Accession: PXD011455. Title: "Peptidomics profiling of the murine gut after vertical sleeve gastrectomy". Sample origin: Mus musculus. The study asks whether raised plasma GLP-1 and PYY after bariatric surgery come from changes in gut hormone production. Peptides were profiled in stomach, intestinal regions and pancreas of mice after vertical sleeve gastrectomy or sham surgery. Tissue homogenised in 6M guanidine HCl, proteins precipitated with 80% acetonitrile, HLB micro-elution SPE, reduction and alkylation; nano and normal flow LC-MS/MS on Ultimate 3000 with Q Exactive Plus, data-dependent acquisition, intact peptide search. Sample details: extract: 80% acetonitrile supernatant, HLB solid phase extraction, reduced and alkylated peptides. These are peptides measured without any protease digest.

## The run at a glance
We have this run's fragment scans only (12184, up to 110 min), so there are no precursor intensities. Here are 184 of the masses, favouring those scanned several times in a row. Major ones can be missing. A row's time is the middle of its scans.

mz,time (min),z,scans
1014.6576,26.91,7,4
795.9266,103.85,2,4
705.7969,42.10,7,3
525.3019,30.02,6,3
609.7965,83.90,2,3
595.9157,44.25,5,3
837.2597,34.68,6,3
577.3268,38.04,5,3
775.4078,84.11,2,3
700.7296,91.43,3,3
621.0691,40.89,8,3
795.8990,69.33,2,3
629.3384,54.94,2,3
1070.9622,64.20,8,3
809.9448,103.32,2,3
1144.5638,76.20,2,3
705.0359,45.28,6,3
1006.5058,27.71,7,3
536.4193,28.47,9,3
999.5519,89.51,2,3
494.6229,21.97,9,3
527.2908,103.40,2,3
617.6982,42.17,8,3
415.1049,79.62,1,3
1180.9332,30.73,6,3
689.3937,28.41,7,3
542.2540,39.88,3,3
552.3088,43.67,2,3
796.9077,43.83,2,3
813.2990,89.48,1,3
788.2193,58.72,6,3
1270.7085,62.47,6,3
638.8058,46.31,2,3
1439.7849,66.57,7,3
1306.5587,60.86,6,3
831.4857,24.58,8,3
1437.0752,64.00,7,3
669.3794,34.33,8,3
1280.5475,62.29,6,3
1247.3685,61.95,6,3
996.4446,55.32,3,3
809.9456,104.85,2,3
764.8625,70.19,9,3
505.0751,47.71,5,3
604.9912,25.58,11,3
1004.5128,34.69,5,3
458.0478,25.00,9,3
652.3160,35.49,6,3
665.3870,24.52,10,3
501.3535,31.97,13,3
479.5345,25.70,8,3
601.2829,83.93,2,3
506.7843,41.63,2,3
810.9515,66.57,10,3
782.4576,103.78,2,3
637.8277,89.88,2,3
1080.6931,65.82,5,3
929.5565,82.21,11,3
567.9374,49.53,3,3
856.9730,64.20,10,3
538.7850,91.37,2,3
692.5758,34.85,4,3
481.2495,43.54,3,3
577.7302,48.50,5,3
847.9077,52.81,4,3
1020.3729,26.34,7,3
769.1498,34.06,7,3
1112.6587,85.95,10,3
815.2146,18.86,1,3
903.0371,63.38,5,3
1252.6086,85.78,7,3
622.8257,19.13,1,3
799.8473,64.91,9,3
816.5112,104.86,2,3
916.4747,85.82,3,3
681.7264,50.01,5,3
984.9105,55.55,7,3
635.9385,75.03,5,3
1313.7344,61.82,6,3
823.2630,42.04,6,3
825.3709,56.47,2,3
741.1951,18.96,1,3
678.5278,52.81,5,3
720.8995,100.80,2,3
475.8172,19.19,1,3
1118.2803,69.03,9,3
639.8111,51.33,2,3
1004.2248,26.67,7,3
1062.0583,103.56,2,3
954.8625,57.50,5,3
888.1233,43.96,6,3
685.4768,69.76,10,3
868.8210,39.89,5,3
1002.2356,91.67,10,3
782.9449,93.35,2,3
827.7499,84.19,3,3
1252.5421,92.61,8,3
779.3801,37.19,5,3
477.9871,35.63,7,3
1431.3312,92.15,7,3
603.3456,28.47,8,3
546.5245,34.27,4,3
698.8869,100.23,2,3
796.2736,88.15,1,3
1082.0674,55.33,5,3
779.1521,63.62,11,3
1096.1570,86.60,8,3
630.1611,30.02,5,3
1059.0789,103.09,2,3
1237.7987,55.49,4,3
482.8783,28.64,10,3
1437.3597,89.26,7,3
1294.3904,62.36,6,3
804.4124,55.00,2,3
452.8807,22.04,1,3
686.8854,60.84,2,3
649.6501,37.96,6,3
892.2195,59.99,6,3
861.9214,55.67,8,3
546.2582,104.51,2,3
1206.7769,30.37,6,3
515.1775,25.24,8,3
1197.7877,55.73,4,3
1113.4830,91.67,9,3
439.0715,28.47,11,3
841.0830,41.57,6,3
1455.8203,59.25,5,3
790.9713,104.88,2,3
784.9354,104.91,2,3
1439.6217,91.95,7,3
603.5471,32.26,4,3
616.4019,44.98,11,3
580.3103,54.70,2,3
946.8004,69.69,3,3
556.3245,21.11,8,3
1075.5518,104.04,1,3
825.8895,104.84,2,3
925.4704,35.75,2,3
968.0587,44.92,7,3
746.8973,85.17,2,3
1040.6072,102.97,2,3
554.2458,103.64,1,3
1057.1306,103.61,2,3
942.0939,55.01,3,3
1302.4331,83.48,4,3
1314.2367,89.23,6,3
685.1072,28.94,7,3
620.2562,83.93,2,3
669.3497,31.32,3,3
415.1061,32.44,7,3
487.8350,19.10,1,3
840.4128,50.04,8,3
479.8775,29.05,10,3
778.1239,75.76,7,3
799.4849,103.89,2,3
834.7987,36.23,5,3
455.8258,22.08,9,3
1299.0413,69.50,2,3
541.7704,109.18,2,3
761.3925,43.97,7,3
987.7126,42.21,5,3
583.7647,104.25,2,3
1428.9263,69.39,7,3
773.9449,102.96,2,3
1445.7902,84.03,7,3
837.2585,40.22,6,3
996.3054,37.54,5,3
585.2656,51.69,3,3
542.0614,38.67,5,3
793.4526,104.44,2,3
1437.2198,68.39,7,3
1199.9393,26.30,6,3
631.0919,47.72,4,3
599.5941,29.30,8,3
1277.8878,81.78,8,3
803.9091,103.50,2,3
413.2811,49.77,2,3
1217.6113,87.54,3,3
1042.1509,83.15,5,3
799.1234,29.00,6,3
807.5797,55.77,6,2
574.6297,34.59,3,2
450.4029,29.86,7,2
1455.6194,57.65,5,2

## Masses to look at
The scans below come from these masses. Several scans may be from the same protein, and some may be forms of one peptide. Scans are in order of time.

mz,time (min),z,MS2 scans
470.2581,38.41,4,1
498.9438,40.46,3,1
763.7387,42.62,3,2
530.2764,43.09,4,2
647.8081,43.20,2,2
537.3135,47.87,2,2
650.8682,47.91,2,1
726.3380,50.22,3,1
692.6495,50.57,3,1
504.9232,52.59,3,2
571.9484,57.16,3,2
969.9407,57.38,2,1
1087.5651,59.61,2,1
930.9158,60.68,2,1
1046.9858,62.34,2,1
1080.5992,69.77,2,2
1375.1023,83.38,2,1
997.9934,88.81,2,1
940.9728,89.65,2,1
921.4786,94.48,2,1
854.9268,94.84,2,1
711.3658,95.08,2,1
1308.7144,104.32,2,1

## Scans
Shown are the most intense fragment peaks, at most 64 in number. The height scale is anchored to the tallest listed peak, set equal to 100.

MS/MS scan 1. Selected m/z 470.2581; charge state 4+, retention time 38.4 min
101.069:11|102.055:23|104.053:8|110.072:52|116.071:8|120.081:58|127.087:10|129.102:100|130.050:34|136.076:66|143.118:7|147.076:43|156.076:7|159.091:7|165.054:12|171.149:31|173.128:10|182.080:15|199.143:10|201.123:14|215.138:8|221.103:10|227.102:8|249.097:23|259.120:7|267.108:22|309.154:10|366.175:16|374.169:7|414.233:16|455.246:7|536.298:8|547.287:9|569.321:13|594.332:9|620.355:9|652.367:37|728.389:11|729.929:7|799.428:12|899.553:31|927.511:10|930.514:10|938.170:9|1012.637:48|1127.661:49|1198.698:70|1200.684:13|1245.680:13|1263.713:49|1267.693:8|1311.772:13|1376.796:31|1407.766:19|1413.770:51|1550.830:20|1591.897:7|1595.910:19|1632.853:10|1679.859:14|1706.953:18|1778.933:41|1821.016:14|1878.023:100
Peptide candidates:
1) VVEHPEFLKAGKEPGLQ [almost certain]
Source protein: Gelsolin (Gsn, P13020)
Assigned peaks:
120.081 F immonium
110.072 H immonium
1413.770 y13
147.076 y1
1778.933 y16
130.050 y1-NH3
171.149 a2
102.055 E immonium
1550.830 y14
414.233 y4
366.175 VEH internal
1679.859 y15
799.428 y8
101.069 Q immonium
728.389 y7
199.143 b2
927.511 y9
594.332 y11^2
374.169 PEF internal

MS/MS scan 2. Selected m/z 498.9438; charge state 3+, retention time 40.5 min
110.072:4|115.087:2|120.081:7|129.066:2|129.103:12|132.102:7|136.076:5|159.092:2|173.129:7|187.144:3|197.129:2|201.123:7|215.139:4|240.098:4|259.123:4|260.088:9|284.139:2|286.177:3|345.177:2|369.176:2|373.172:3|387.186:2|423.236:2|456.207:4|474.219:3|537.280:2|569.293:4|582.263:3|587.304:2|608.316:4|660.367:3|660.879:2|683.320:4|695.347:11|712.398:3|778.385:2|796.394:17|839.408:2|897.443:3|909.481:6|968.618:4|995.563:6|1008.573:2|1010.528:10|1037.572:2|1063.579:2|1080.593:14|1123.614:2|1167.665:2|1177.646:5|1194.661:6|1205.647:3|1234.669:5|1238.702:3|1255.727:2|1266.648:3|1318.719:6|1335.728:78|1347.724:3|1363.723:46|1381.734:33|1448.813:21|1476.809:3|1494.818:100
Peptide candidates:
1) (pyro)-QQASERRLKPWL [almost certain]
Source protein: Small integral membrane protein 24 (Smim24, Q0VG18)
Assigned peaks:
1494.818 parent
1335.728 a11
1363.723 b11
1080.593 b9
132.102 y1
1177.646 b10
968.618 y7
240.098 b2
1238.702 y10-NH3
1255.727 y10
1167.665 y9-NH3
159.092 W immonium
839.408 b7

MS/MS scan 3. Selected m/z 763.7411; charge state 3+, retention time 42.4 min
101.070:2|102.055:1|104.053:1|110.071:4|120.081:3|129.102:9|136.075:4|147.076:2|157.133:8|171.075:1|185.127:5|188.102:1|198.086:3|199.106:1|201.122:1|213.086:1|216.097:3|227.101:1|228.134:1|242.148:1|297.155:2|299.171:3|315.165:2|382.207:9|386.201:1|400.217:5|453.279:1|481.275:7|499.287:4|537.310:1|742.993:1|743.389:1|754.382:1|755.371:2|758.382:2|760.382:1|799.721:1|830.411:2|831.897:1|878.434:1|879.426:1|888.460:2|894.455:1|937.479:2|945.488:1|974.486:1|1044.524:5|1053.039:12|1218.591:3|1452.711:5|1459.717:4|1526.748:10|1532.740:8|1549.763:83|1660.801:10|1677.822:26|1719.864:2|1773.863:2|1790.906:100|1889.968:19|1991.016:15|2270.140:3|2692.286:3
Peptide candidates:
1) AINTVLQPPANRPQERGDELA [highly likely]
Source protein: Transforming growth factor-beta-induced protein ig-h3 (Tgfbi, P82198)
Assigned peaks:
1790.906 y16
1549.763 y14
1677.822 y15
1889.968 y17
1991.016 y18
1053.039 y19^2
1660.801 y15-NH3
382.207 b4-H2O
157.133 a2
1532.740 y14-NH3
481.275 b5-H2O
1044.524 y19-NH3^2
185.127 b2
1452.711 y13
400.217 b4
499.287 b5
216.097 NT internal
198.086 NT-H2O internal
299.171 b3
297.155 NTV-H2O internal
1773.863 y16-NH3
315.165 NTV internal
101.070 Q immonium
830.411 y15-H2O^2
188.102 NT-CO internal
102.055 E immonium
228.134 IN internal
945.488 y17^2
242.148 LQ internal
201.122 TV internal

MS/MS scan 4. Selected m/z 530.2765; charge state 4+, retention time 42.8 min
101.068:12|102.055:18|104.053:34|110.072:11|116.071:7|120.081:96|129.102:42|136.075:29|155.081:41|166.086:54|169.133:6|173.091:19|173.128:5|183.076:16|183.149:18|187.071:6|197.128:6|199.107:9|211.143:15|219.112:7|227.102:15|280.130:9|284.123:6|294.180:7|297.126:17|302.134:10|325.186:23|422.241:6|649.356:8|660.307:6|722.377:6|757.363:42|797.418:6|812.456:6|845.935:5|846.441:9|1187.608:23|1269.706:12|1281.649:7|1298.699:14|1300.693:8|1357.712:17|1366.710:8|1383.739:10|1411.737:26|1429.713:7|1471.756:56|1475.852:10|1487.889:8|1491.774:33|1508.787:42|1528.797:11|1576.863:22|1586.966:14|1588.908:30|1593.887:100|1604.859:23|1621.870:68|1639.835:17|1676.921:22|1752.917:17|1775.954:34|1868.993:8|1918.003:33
Peptide candidates:
1) VESITPVGSVFALASYSIMF [highly likely]
Source protein: Diacylglycerol O-acyltransferase 1 (Dgat1, Q9Z2A7)
Assigned peaks:
120.081 F immonium
1621.870 b16
166.086 y1
104.053 M immonium
1491.774 y14
136.075 Y immonium
1187.608 b12
102.055 E immonium
297.126 y2
1300.693 b13
660.307 y5

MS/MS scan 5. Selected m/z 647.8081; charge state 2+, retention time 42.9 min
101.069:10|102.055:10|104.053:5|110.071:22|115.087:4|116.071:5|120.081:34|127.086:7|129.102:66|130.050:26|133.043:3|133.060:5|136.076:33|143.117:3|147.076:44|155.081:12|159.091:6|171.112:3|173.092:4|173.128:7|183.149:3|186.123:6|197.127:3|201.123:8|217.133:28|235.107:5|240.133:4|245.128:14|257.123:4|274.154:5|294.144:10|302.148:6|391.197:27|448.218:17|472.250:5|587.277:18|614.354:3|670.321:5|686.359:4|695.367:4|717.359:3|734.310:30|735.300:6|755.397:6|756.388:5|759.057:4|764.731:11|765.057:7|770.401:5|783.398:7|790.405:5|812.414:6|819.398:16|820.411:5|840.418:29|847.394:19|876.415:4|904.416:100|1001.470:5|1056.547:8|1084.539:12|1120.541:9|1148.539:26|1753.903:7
Peptide candidates:
1) RVSEDM(ox)LGPFQ [almost certain]
Source protein: Mucin-2 (Muc5ac, E9QAQ8)
Assigned peaks:
904.416 b8
147.076 y1
120.081 F immonium
734.310 b6
840.418 b8-CH4SO
217.133 PF-CO internal
391.197 y3
130.050 y1-NH3
1148.539 b10
847.394 b7
587.277 b5
448.218 y4
819.398 a7
245.128 PF internal
1084.539 b10-CH4SO
155.081 GP internal
294.144 y2
102.055 E immonium
1120.541 a10
783.398 b7-CH4SO
127.086 GP-CO internal
302.148 GPF internal
1001.470 b9
104.053 M immonium
472.250 b4
171.112 LG internal
143.117 LG-CO internal

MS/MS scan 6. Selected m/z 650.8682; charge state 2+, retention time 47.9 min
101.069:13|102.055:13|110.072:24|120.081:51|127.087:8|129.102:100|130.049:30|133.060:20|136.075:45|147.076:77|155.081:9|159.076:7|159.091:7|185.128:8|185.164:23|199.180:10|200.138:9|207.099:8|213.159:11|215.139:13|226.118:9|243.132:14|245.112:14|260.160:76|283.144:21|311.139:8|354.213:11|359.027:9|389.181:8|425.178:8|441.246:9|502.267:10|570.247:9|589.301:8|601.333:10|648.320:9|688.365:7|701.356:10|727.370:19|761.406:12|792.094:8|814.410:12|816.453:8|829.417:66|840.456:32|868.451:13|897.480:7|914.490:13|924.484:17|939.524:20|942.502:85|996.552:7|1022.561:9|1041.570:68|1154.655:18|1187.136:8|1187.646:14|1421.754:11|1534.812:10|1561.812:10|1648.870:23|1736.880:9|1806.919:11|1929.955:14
Peptide candidates:
1) GPAKSPYQLVLQ [almost certain]
Source protein: Transforming growth factor-beta-induced protein ig-h3 (Tgfbi, P82198)
Assigned peaks:
942.502 b9
147.076 y1
260.160 y2
1041.570 b10
829.417 b8
136.075 Y immonium
130.049 y1-NH3
185.164 LV-CO internal
1154.655 b11
924.484 b9-H2O
243.132 y2-NH3
101.069 Q immonium
354.213 b4
213.159 LV internal
701.356 b7
502.267 PYQL internal
601.333 PYQLV internal
155.081 b2
441.246 b5
200.138 AK internal
226.118 b3
127.087 a2
389.181 PYQ internal

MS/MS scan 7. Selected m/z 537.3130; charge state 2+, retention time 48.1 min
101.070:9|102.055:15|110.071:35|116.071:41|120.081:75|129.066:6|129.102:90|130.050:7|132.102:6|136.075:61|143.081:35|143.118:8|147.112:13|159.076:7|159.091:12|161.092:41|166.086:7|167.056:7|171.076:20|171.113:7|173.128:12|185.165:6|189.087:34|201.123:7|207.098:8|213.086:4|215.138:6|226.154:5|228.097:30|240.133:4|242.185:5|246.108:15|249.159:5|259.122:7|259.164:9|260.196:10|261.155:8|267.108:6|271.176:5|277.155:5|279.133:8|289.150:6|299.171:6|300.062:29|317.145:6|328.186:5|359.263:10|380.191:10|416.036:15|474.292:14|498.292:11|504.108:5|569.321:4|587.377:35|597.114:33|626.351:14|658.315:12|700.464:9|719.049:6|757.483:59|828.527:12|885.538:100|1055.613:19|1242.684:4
Peptide candidates:
1) STGAGIIDVIK [almost certain]
Source protein: Chitinase-like protein 3 (Chil3, O35744)
Assigned peaks:
885.538 y9
129.102 y1-H2O
757.483 y7
161.092 a2
587.377 y5
189.087 b2
228.097 b3-H2O
171.076 b2-H2O
246.108 b3
474.292 y4
147.112 y1
828.527 y8
260.196 y2
359.263 y3
700.464 y6
289.150 a4
317.145 b4
299.171 GAGI internal
242.185 y2-H2O
328.186 IDV internal

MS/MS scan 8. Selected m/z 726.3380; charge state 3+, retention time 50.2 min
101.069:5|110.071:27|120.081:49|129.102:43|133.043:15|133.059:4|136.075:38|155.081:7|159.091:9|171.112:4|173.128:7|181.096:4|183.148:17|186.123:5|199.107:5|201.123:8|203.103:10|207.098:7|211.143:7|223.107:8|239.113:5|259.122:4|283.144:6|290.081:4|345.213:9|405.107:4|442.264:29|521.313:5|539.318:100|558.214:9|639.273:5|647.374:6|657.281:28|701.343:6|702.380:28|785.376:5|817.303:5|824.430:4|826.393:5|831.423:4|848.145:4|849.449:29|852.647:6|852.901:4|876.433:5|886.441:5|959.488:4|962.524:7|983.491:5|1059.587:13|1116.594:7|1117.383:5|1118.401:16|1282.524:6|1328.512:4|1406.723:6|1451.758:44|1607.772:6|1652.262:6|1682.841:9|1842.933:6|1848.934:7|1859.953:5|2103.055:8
Peptide candidates:
1) THGMMVC(cam)EDGPIFYPPPTK [highly likely]
Source protein: Ribonuclease T2-B (Rnaset2b, C0HKG6)
Assigned peaks:
539.318 y5
120.081 F immonium
129.102 y1-H2O
136.075 Y immonium
442.264 y4
849.449 y7
702.380 y6
657.281 b6
110.071 H immonium
183.148 PI-CO internal
1118.401 b10
133.043 C(cam) immonium
1059.587 y9
558.214 b5
345.213 y3
962.524 y8
155.081 GP internal
211.143 PI internal
1116.594 y10
239.113 b2
521.313 y5-H2O
817.303 b7
199.107 PT internal
639.273 b6-H2O
290.081 C(cam)E internal
181.096 PT-H2O internal
405.107 C(cam)ED internal
171.112 PT-CO internal

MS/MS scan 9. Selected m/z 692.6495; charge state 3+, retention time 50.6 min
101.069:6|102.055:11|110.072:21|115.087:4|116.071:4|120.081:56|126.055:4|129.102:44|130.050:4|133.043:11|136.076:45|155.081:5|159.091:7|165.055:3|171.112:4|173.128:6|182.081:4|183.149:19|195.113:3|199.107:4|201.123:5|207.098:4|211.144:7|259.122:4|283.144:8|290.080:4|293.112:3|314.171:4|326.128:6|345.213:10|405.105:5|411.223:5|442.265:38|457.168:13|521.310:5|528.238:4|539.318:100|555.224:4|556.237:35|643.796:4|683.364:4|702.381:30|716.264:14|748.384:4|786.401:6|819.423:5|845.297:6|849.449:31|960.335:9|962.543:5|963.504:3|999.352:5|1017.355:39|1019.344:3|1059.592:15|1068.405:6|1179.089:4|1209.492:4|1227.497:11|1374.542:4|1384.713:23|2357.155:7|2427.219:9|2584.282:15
Relative to scan 8, the neutral mass is about 101.07 Da lighter. Recurring here: scan 8's y3, y4, y5, y6, y7 and y9. Shifted by that mass: scan 8's b10 to 1017.355 (b9 here).
Peptide candidates:
1) HGMMVC(cam)EDGPIFYPPPTK [almost certain]
Source protein: Ribonuclease T2-B (Rnaset2b, C0HKG6)
Assigned peaks:
539.318 y5
120.081 F immonium
136.076 Y immonium
129.102 y1-H2O
1017.355 b9
442.265 y4
556.237 b5
849.449 y7
702.381 y6
110.072 H immonium
183.149 PI-CO internal
1059.592 y9
716.264 b6
457.168 b4
102.055 E immonium
133.043 C(cam) immonium
1227.497 b11
345.213 y3
960.335 b8
211.144 PI internal
326.128 b3
521.310 y5-H2O
155.081 GP internal
999.352 b9-H2O
405.105 C(cam)ED internal
528.238 a5
290.080 C(cam)E internal
171.112 PT-CO internal
116.071 y2-NH3^2
1209.492 b11-H2O
199.107 PT internal
195.113 PP internal

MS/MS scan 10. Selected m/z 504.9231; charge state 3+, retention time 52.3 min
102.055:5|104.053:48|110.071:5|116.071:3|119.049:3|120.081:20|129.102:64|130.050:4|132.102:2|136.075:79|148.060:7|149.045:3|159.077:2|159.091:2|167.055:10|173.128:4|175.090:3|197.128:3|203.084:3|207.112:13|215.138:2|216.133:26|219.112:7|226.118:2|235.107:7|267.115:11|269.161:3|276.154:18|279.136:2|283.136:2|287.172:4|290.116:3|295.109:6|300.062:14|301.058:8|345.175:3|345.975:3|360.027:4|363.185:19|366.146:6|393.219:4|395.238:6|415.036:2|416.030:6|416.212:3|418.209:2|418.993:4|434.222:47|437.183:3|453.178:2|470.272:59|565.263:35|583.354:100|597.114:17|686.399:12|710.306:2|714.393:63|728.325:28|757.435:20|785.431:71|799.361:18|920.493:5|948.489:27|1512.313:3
Peptide candidates:
1) RVVDLMAYMASKE [almost certain]
Source protein: Glyceraldehyde-3-phosphate dehydrogenase (Gapdh, P16858)
Assigned peaks:
583.354 b5
136.075 Y immonium
785.431 b7
714.393 b6
470.272 b4
104.053 M immonium
434.222 y4
565.263 y5
728.325 y6
948.489 b8
216.133 SK internal
757.435 a7
363.185 y3
799.361 y7
276.154 y2
207.112 AY-CO internal
686.399 a6
267.115 YM-CO internal
235.107 AY internal
148.060 y1
366.146 MAY internal
295.109 YM internal
102.055 E immonium
920.493 a8
287.172 ASK internal
393.219 b7^2
130.050 y1-H2O
416.212 y4-H2O
269.161 ASK-H2O internal
175.090 MA-CO internal
203.084 MA internal
345.175 y3-H2O
437.183 AYMA internal
290.116 MAS internal
418.209 MASK internal
453.178 YMAS internal
283.136 y5^2
159.077 AS internal

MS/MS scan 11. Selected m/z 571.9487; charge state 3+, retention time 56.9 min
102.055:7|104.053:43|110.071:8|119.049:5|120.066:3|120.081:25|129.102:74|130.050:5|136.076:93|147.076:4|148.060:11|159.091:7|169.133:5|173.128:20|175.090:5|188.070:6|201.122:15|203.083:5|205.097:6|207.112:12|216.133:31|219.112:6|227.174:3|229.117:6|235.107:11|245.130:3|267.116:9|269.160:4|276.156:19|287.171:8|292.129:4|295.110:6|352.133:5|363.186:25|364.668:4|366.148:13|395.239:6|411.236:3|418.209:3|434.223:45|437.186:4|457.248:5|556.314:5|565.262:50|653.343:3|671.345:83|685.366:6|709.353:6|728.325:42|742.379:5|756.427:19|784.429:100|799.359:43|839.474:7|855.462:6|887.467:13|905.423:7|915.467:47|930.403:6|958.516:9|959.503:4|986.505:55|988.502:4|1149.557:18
Relative to scan 10, this peptide measures about 201.08 Da heavier. Shared peaks include that scan's y1, y2, y3, y4, y5, y6 and y7. Shifted by that mass: scan 10's b4 to 671.345 (b6 here), b5 to 784.429 (b7 here), b6 to 915.467 (b8 here), b7 to 986.505 (b9 here).
Peptide candidates:
1) SNRVVDLMAYMASKE [almost certain]
Source protein: Glyceraldehyde-3-phosphate dehydrogenase (Gapdh, P16858)
Assigned peaks:
784.429 b7
136.076 Y immonium
671.345 b6
986.505 b9
565.262 y5
915.467 b8
434.223 y4
799.359 y7
104.053 M immonium
728.325 y6
216.133 SK internal
363.186 y3
276.156 y2
201.122 DL-CO internal
366.148 MAY internal
207.112 AY-CO internal
235.107 AY internal
148.060 y1
958.516 a9
267.116 YM-CO internal
287.171 ASK internal
102.055 E immonium
930.403 y8
229.117 DL internal
295.110 YM internal
457.248 b4
130.050 y1-H2O
556.314 b5
175.090 MA-CO internal
203.083 MA internal
364.668 y6^2
437.186 AYMA internal
269.160 ASK-H2O internal
245.130 LM internal
418.209 MASK internal

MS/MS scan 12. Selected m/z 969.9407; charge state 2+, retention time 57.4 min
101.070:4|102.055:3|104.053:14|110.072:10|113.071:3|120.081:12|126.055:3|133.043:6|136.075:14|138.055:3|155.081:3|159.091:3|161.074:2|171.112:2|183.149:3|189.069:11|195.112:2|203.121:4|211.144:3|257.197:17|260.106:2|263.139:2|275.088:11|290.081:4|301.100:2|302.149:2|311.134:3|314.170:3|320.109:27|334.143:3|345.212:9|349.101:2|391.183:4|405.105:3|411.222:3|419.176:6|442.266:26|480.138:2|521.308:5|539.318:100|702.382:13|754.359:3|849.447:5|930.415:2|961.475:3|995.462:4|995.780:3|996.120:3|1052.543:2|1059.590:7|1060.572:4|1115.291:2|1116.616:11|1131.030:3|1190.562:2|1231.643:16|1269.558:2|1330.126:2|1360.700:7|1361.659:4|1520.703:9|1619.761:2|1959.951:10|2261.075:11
Against scan 9, this peptide measures about 137.06 Da lighter. Recurring here: scan 9's y3, y4, y5, y6, y7 and y9. Shifted by that mass: scan 9's b3 to 189.069 (b2 here), b4 to 320.109 (b3 here), b5 to 419.176 (b4 here).
Peptide candidates:
1) GMMVC(cam)EDGPIFYPPPTK [almost certain]
Source protein: Ribonuclease T2-B (Rnaset2b, C0HKG6)
Assigned peaks:
539.318 y5
320.109 b3
442.266 y4
1231.643 y11
136.075 Y immonium
104.053 M immonium
702.382 y6
120.081 F immonium
189.069 b2
1116.616 y10
1520.703 y13
345.212 y3
1059.590 y9
419.176 b4
133.043 C(cam) immonium
849.447 y7
521.308 y5-H2O
391.183 a4
290.081 C(cam)E internal
405.105 C(cam)ED internal
155.081 GP internal
183.149 PI-CO internal
102.055 E immonium
211.144 PI internal
195.112 PP internal
161.074 a2
260.106 VC(cam) internal
1619.761 y14

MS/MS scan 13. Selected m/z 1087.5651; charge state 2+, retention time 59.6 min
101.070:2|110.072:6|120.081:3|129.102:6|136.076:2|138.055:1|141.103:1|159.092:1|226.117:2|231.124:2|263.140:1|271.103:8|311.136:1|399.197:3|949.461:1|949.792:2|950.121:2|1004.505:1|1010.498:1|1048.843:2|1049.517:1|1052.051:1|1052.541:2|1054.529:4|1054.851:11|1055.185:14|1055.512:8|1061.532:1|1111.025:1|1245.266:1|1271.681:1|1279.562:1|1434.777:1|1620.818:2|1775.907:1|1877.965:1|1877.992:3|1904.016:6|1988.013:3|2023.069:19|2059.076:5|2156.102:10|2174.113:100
Peptide candidates:
1) APQGSLGEYLFERLTLKHD [highly likely]
Source protein: Ferritin light chain 1 (Ftl1, P29391)
Assigned peaks:
2174.113 parent
2023.069 b18-H2O
271.103 y2
110.072 H immonium
1904.016 b17
1988.013 y17-H2O
120.081 F immonium
399.197 y3
1620.818 y13
101.070 Q immonium
136.076 Y immonium
141.103 a2
1434.777 y11
1877.965 y16
1052.051 y18^2
1775.907 b16

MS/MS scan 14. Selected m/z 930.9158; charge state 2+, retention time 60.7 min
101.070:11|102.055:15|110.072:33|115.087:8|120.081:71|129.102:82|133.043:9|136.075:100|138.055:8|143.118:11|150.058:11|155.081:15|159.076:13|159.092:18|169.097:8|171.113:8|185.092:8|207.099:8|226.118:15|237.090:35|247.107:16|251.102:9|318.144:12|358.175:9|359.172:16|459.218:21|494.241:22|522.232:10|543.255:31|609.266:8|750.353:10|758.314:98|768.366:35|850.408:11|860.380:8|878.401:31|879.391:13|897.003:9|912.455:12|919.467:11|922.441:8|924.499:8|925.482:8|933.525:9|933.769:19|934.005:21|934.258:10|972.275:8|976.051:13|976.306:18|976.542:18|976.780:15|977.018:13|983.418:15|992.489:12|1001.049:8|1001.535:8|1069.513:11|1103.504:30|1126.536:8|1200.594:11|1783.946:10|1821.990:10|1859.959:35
Peptide candidates:
1) YTAPPYGQPQPGFGYSM [highly likely]
Source protein: Clathrin heavy chain 1 (Cltc, Q68FD5)
Assigned peaks:
136.075 Y immonium
758.314 y7
120.081 F immonium
237.090 y2
543.255 PPYGQ internal
878.401 b8
1103.504 b10
359.172 PGFG internal
247.107 b2-H2O
983.418 y9
318.144 b3-H2O
150.058 y1
101.070 Q immonium
850.408 a8
522.232 PGFGY internal
750.353 b7
358.175 PPY internal
609.266 PGFGYS internal
860.380 b8-H2O

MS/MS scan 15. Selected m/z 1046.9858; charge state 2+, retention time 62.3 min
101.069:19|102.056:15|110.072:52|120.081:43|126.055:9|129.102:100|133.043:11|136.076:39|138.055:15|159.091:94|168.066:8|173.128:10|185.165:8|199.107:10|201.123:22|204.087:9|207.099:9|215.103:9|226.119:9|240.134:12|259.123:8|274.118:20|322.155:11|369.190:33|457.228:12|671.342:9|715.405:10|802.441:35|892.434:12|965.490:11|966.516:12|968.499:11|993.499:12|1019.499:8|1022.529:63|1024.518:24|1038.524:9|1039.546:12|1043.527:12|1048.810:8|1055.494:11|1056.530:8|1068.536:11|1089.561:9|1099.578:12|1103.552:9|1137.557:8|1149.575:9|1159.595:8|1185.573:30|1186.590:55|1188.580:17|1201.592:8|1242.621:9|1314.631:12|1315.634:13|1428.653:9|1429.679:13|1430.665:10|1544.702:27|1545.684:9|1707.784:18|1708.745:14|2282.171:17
Peptide candidates:
1) ISWYDNEYGYSNRVVDL [almost certain]
Source protein: Glyceraldehyde-3-phosphate dehydrogenase (Gapdh, P16858)
Assigned peaks:
159.091 W immonium
1022.529 y9
136.076 Y immonium
802.441 y7
369.190 b3-H2O
1185.573 y10
201.123 b2
102.056 E immonium
1315.634 y11 iso1
1314.631 y11
965.490 y8
173.128 a2
715.405 y6
1428.653 y12

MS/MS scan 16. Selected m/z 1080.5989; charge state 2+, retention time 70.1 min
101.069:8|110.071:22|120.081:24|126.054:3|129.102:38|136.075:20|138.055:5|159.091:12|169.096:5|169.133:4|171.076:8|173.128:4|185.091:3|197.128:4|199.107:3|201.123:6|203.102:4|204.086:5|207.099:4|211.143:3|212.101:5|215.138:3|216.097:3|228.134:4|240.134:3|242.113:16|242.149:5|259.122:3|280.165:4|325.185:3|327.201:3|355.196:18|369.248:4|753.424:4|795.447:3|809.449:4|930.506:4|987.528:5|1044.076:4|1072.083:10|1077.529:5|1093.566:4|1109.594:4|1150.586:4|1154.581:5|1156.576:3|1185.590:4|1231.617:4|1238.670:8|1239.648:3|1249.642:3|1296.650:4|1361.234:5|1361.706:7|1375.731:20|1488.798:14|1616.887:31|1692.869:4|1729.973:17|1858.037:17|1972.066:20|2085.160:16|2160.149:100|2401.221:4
Peptide candidates:
1) (ac)-AQILPIRFQEHLQLQNLG [almost certain]
Source protein: Clathrin heavy chain 1 (Cltc, Q68FD5)
Assigned peaks:
1616.887 b13
120.081 F immonium
110.071 H immonium
1972.066 b16
1375.731 b11
355.196 b3
1729.973 b14
1858.037 b15
2085.160 b17
242.113 b2
1072.083 parent-NH3^2
101.069 Q immonium
1238.670 b10
327.201 a3

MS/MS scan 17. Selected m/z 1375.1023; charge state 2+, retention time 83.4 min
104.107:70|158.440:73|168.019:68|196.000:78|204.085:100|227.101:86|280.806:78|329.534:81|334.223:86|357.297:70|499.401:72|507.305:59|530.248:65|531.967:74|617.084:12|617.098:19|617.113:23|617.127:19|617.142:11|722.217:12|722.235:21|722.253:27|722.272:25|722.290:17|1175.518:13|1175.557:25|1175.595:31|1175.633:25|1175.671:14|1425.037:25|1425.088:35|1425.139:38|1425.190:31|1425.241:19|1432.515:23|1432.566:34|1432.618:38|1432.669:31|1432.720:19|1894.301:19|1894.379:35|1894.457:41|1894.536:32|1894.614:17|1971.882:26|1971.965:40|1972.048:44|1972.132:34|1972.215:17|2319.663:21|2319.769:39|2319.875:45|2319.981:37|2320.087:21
Peptide candidates: no reliable match

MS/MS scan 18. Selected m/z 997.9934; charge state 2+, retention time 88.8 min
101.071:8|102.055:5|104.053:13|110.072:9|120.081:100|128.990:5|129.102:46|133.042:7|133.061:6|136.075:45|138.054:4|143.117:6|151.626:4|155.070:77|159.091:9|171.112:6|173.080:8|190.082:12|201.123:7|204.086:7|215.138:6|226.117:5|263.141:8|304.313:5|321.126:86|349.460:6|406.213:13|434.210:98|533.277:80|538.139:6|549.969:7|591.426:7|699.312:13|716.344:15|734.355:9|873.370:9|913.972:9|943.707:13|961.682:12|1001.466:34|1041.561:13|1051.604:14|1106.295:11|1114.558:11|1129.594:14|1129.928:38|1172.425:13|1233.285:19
Peptide candidates:
1) (ac)-MFLVNSFLKGGGGGGGGGGLGGG [highly likely]
Source protein: Calpain small subunit 1 (Capns1, O88456)
Assigned peaks:
120.081 F immonium
434.210 b3
321.126 b2
533.277 b4
1001.466 y15
716.344 b6-H2O
406.213 a3
104.053 M immonium
190.082 y3
1114.558 y16
734.355 b6
873.370 y14
143.117 GL-CO internal
171.112 GL internal
133.061 y2

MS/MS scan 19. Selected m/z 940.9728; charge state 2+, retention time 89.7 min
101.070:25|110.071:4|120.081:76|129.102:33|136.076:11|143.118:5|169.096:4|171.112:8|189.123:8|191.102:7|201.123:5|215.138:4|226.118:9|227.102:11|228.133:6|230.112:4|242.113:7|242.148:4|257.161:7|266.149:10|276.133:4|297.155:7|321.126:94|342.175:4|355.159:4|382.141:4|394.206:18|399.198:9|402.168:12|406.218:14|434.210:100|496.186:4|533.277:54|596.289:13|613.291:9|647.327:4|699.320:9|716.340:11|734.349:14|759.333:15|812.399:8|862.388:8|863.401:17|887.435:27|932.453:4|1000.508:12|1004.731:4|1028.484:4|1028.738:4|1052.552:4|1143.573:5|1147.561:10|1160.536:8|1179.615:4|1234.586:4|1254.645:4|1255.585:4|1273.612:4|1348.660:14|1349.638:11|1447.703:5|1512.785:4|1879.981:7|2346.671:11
Against scan 18, this peptide measures about 114.04 Da lighter. The peaks in common include scan 18's b2, b3, b4 and b6. Moved by the same mass: scan 18's y14 to 759.333 (y12 here), y15 to 887.435 (y13 here), y16 to 1000.508 (y14 here).
Peptide candidates:
1) (ac)-MFLVNSFLKGGGGGGGGGGLG [almost certain]
Source protein: Calpain small subunit 1 (Capns1, O88456)
Assigned peaks:
434.210 b3
321.126 b2
120.081 F immonium
533.277 b4
887.435 y13
863.401 b7-H2O
759.333 y12
1348.660 y17
734.349 b6
406.218 a3
1000.508 y14
716.340 b6-H2O
171.112 y2-H2O
189.123 y2
228.133 y3-H2O
1447.703 y18
1179.615 b10
647.327 b5
932.453 parent-NH3^2

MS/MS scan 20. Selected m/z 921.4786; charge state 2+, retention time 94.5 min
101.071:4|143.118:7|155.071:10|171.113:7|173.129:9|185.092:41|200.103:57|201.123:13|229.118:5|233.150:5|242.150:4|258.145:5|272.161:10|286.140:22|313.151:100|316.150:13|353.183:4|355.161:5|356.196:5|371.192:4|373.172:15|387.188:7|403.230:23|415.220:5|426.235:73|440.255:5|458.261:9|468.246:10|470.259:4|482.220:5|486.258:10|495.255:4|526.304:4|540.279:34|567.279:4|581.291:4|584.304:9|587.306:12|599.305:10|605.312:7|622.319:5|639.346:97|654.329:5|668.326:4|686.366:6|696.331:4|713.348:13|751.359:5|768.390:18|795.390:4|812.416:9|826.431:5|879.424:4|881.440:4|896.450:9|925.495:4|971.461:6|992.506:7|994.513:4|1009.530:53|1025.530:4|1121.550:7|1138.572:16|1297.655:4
Peptide candidates:
1) (ac)-AAQLNVEQLEVSLDGLT [almost certain]
Source protein: Golgi resident protein GCP60 (Acbd3, Q8BMP6)
Assigned peaks:
313.151 b3
639.346 b6
426.235 b4
200.103 AQ internal
1009.530 b9
185.092 b2
540.279 b5
286.140 LDG internal
768.390 b7
1138.572 b10
373.172 SLDG internal
316.150 EVS internal
201.123 SL internal
587.306 y6-H2O
272.161 y3-H2O
896.450 b8
173.129 SL-CO internal
992.506 b9-NH3
1121.550 b10-NH3
387.188 y4-H2O
143.118 GL-CO internal
171.113 GL internal
605.312 y6
686.366 y7-H2O
751.359 b7-NH3
229.118 VE internal
233.150 y2
415.220 VSLD internal
356.196 QLN internal
622.319 b6-NH3
879.424 b8-NH3
101.071 Q immonium
371.192 EQL internal
470.259 VEQL internal
353.183 EQL-H2O internal
242.150 QL internal

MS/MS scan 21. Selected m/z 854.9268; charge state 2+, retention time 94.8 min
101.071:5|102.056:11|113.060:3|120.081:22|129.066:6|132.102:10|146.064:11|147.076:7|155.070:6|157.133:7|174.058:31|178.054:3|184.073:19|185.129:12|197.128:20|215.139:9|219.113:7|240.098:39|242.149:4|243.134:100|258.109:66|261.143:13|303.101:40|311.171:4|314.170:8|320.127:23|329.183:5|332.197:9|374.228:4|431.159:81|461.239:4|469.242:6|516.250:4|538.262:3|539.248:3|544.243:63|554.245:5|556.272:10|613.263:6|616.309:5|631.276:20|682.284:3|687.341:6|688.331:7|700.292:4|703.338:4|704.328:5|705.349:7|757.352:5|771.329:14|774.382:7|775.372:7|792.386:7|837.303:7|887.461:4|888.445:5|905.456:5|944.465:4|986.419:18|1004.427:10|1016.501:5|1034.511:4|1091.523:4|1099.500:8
Peptide candidates:
1) (ac)-MEQLSSANTLFALEL [almost certain]
Source protein: Leukocyte elastase inhibitor A (Serpinb1a, Q9D154)
Assigned peaks:
243.134 y2-H2O
431.159 b3
258.109 EQ internal
544.243 b4
303.101 b2
240.098 EQ-H2O internal
174.058 b1
120.081 F immonium
197.128 TL-H2O internal
631.276 b5
986.419 b9-H2O
771.329 b7-H2O
261.143 y2
185.129 AL internal
146.064 a1
102.056 E immonium
132.102 y1
1004.427 b9
215.139 TL internal
332.197 LFA internal
1099.500 b10-H2O
314.170 ALE internal
157.133 AL-CO internal
219.113 FA internal
613.263 b5-H2O
329.183 QLS internal
101.071 Q immonium
700.292 b6-H2O
311.171 QLS-H2O internal
461.239 FALE internal
374.228 y3
242.149 QL internal
516.250 a4

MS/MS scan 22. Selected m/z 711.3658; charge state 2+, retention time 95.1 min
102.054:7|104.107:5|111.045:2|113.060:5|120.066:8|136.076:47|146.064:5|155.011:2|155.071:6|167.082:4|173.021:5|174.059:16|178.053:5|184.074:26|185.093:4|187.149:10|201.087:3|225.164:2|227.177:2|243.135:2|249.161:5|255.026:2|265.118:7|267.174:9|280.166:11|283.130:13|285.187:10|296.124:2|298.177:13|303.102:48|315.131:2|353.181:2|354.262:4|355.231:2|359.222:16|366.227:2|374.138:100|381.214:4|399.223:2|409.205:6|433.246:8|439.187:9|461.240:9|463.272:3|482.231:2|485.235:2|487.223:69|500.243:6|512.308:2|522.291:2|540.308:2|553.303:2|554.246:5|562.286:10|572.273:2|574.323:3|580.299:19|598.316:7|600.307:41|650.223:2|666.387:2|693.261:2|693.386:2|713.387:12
Peptide candidates:
1) (ac)-MEALILEPSLYT [almost certain]
Source protein: Coatomer subunit zeta-1 (Copz1, P61924)
Assigned peaks:
374.138 b3
487.223 b4
303.102 b2
136.076 Y immonium
600.307 b5
580.299 y5
174.059 b1
298.177 PSL internal
283.130 y2
713.387 b6
280.166 PSL-H2O internal
562.286 y5-H2O
461.240 PSLY internal
120.066 y1
102.054 y1-H2O
265.118 y2-H2O
146.064 a1
185.093 PS internal
167.082 PS-H2O internal
201.087 EA internal
243.135 LE internal
227.177 LI internal

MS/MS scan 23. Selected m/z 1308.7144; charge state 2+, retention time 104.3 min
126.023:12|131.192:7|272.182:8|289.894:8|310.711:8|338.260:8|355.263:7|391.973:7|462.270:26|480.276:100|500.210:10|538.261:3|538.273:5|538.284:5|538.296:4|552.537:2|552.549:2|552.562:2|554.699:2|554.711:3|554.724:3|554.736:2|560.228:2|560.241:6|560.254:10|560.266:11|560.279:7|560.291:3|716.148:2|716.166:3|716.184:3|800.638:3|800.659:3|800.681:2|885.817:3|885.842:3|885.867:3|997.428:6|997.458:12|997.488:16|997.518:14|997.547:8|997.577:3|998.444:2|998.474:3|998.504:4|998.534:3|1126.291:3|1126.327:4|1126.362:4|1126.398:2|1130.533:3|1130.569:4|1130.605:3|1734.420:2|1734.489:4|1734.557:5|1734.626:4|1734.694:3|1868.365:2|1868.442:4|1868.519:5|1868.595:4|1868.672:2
Peptide candidates: unknown

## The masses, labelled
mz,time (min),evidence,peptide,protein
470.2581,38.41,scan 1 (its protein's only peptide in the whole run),VVEHPEFLKAGKEPGLQ,Gsn (rests on one peptide)
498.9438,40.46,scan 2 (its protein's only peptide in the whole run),(pyro)-QQASERRLKPWL,Smim24 (rests on one peptide)
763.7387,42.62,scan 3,AINTVLQPPANRPQERGDELA,Tgfbi
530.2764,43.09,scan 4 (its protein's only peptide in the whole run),VESITPVGSVFALASYSIMF,Dgat1 (rests on one peptide)
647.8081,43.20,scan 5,RVSEDM(ox)LGPFQ,Muc5ac
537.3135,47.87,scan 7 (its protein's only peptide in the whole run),STGAGIIDVIK,Chil3 (rests on one peptide)
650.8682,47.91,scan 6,GPAKSPYQLVLQ,Tgfbi
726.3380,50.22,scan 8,THGMMVC(cam)EDGPIFYPPPTK,Rnaset2b
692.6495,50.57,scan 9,HGMMVC(cam)EDGPIFYPPPTK,Rnaset2b
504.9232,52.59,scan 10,RVVDLMAYMASKE,Gapdh
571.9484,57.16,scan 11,SNRVVDLMAYMASKE,Gapdh
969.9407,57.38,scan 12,GMMVC(cam)EDGPIFYPPPTK,Rnaset2b
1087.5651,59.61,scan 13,APQGSLGEYLFERLTLKHD,Ftl1
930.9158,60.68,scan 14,YTAPPYGQPQPGFGYSM,Cltc
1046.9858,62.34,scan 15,ISWYDNEYGYSNRVVDL,Gapdh
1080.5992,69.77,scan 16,(ac)-AQILPIRFQEHLQLQNLG,Cltc
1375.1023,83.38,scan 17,no label,-
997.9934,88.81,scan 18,(ac)-MFLVNSFLKGGGGGGGGGGLGGG,Capns1
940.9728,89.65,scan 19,(ac)-MFLVNSFLKGGGGGGGGGGLG,Capns1
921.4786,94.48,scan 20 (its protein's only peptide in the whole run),(ac)-AAQLNVEQLEVSLDGLT,Acbd3 (rests on one peptide)
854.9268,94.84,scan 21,(ac)-MEQLSSANTLFALEL,Serpinb1a
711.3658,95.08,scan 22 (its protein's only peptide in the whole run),(ac)-MEALILEPSLYT,Copz1 (rests on one peptide)
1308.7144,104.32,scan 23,no label,-

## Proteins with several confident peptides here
- Scans 3 and 6: 2 peptides of Transforming growth factor-beta-induced protein ig-h3 (Tgfbi, P82198). These scans cover residues 24-35 and 627-647 of its 683 residues.
- Scans 8, 9 and 12: 3 peptides of Ribonuclease T2-B (Rnaset2b, C0HKG6). These scans cover residues 238-256 of its 259 residues.
- Scans 10, 11 and 15: 3 peptides of Glyceraldehyde-3-phosphate dehydrogenase (Gapdh, P16858). These scans cover residues 309-333 of its 333 residues.
- Scans 14 and 16: 2 peptides of Clathrin heavy chain 1 (Cltc, Q68FD5). These scans cover residues 2-19 and 1659-1675 of its 1675 residues.
- Scans 18 and 19: 2 peptides of Calpain small subunit 1 (Capns1, O88456). These scans cover residues 1-23 of its 268 residues.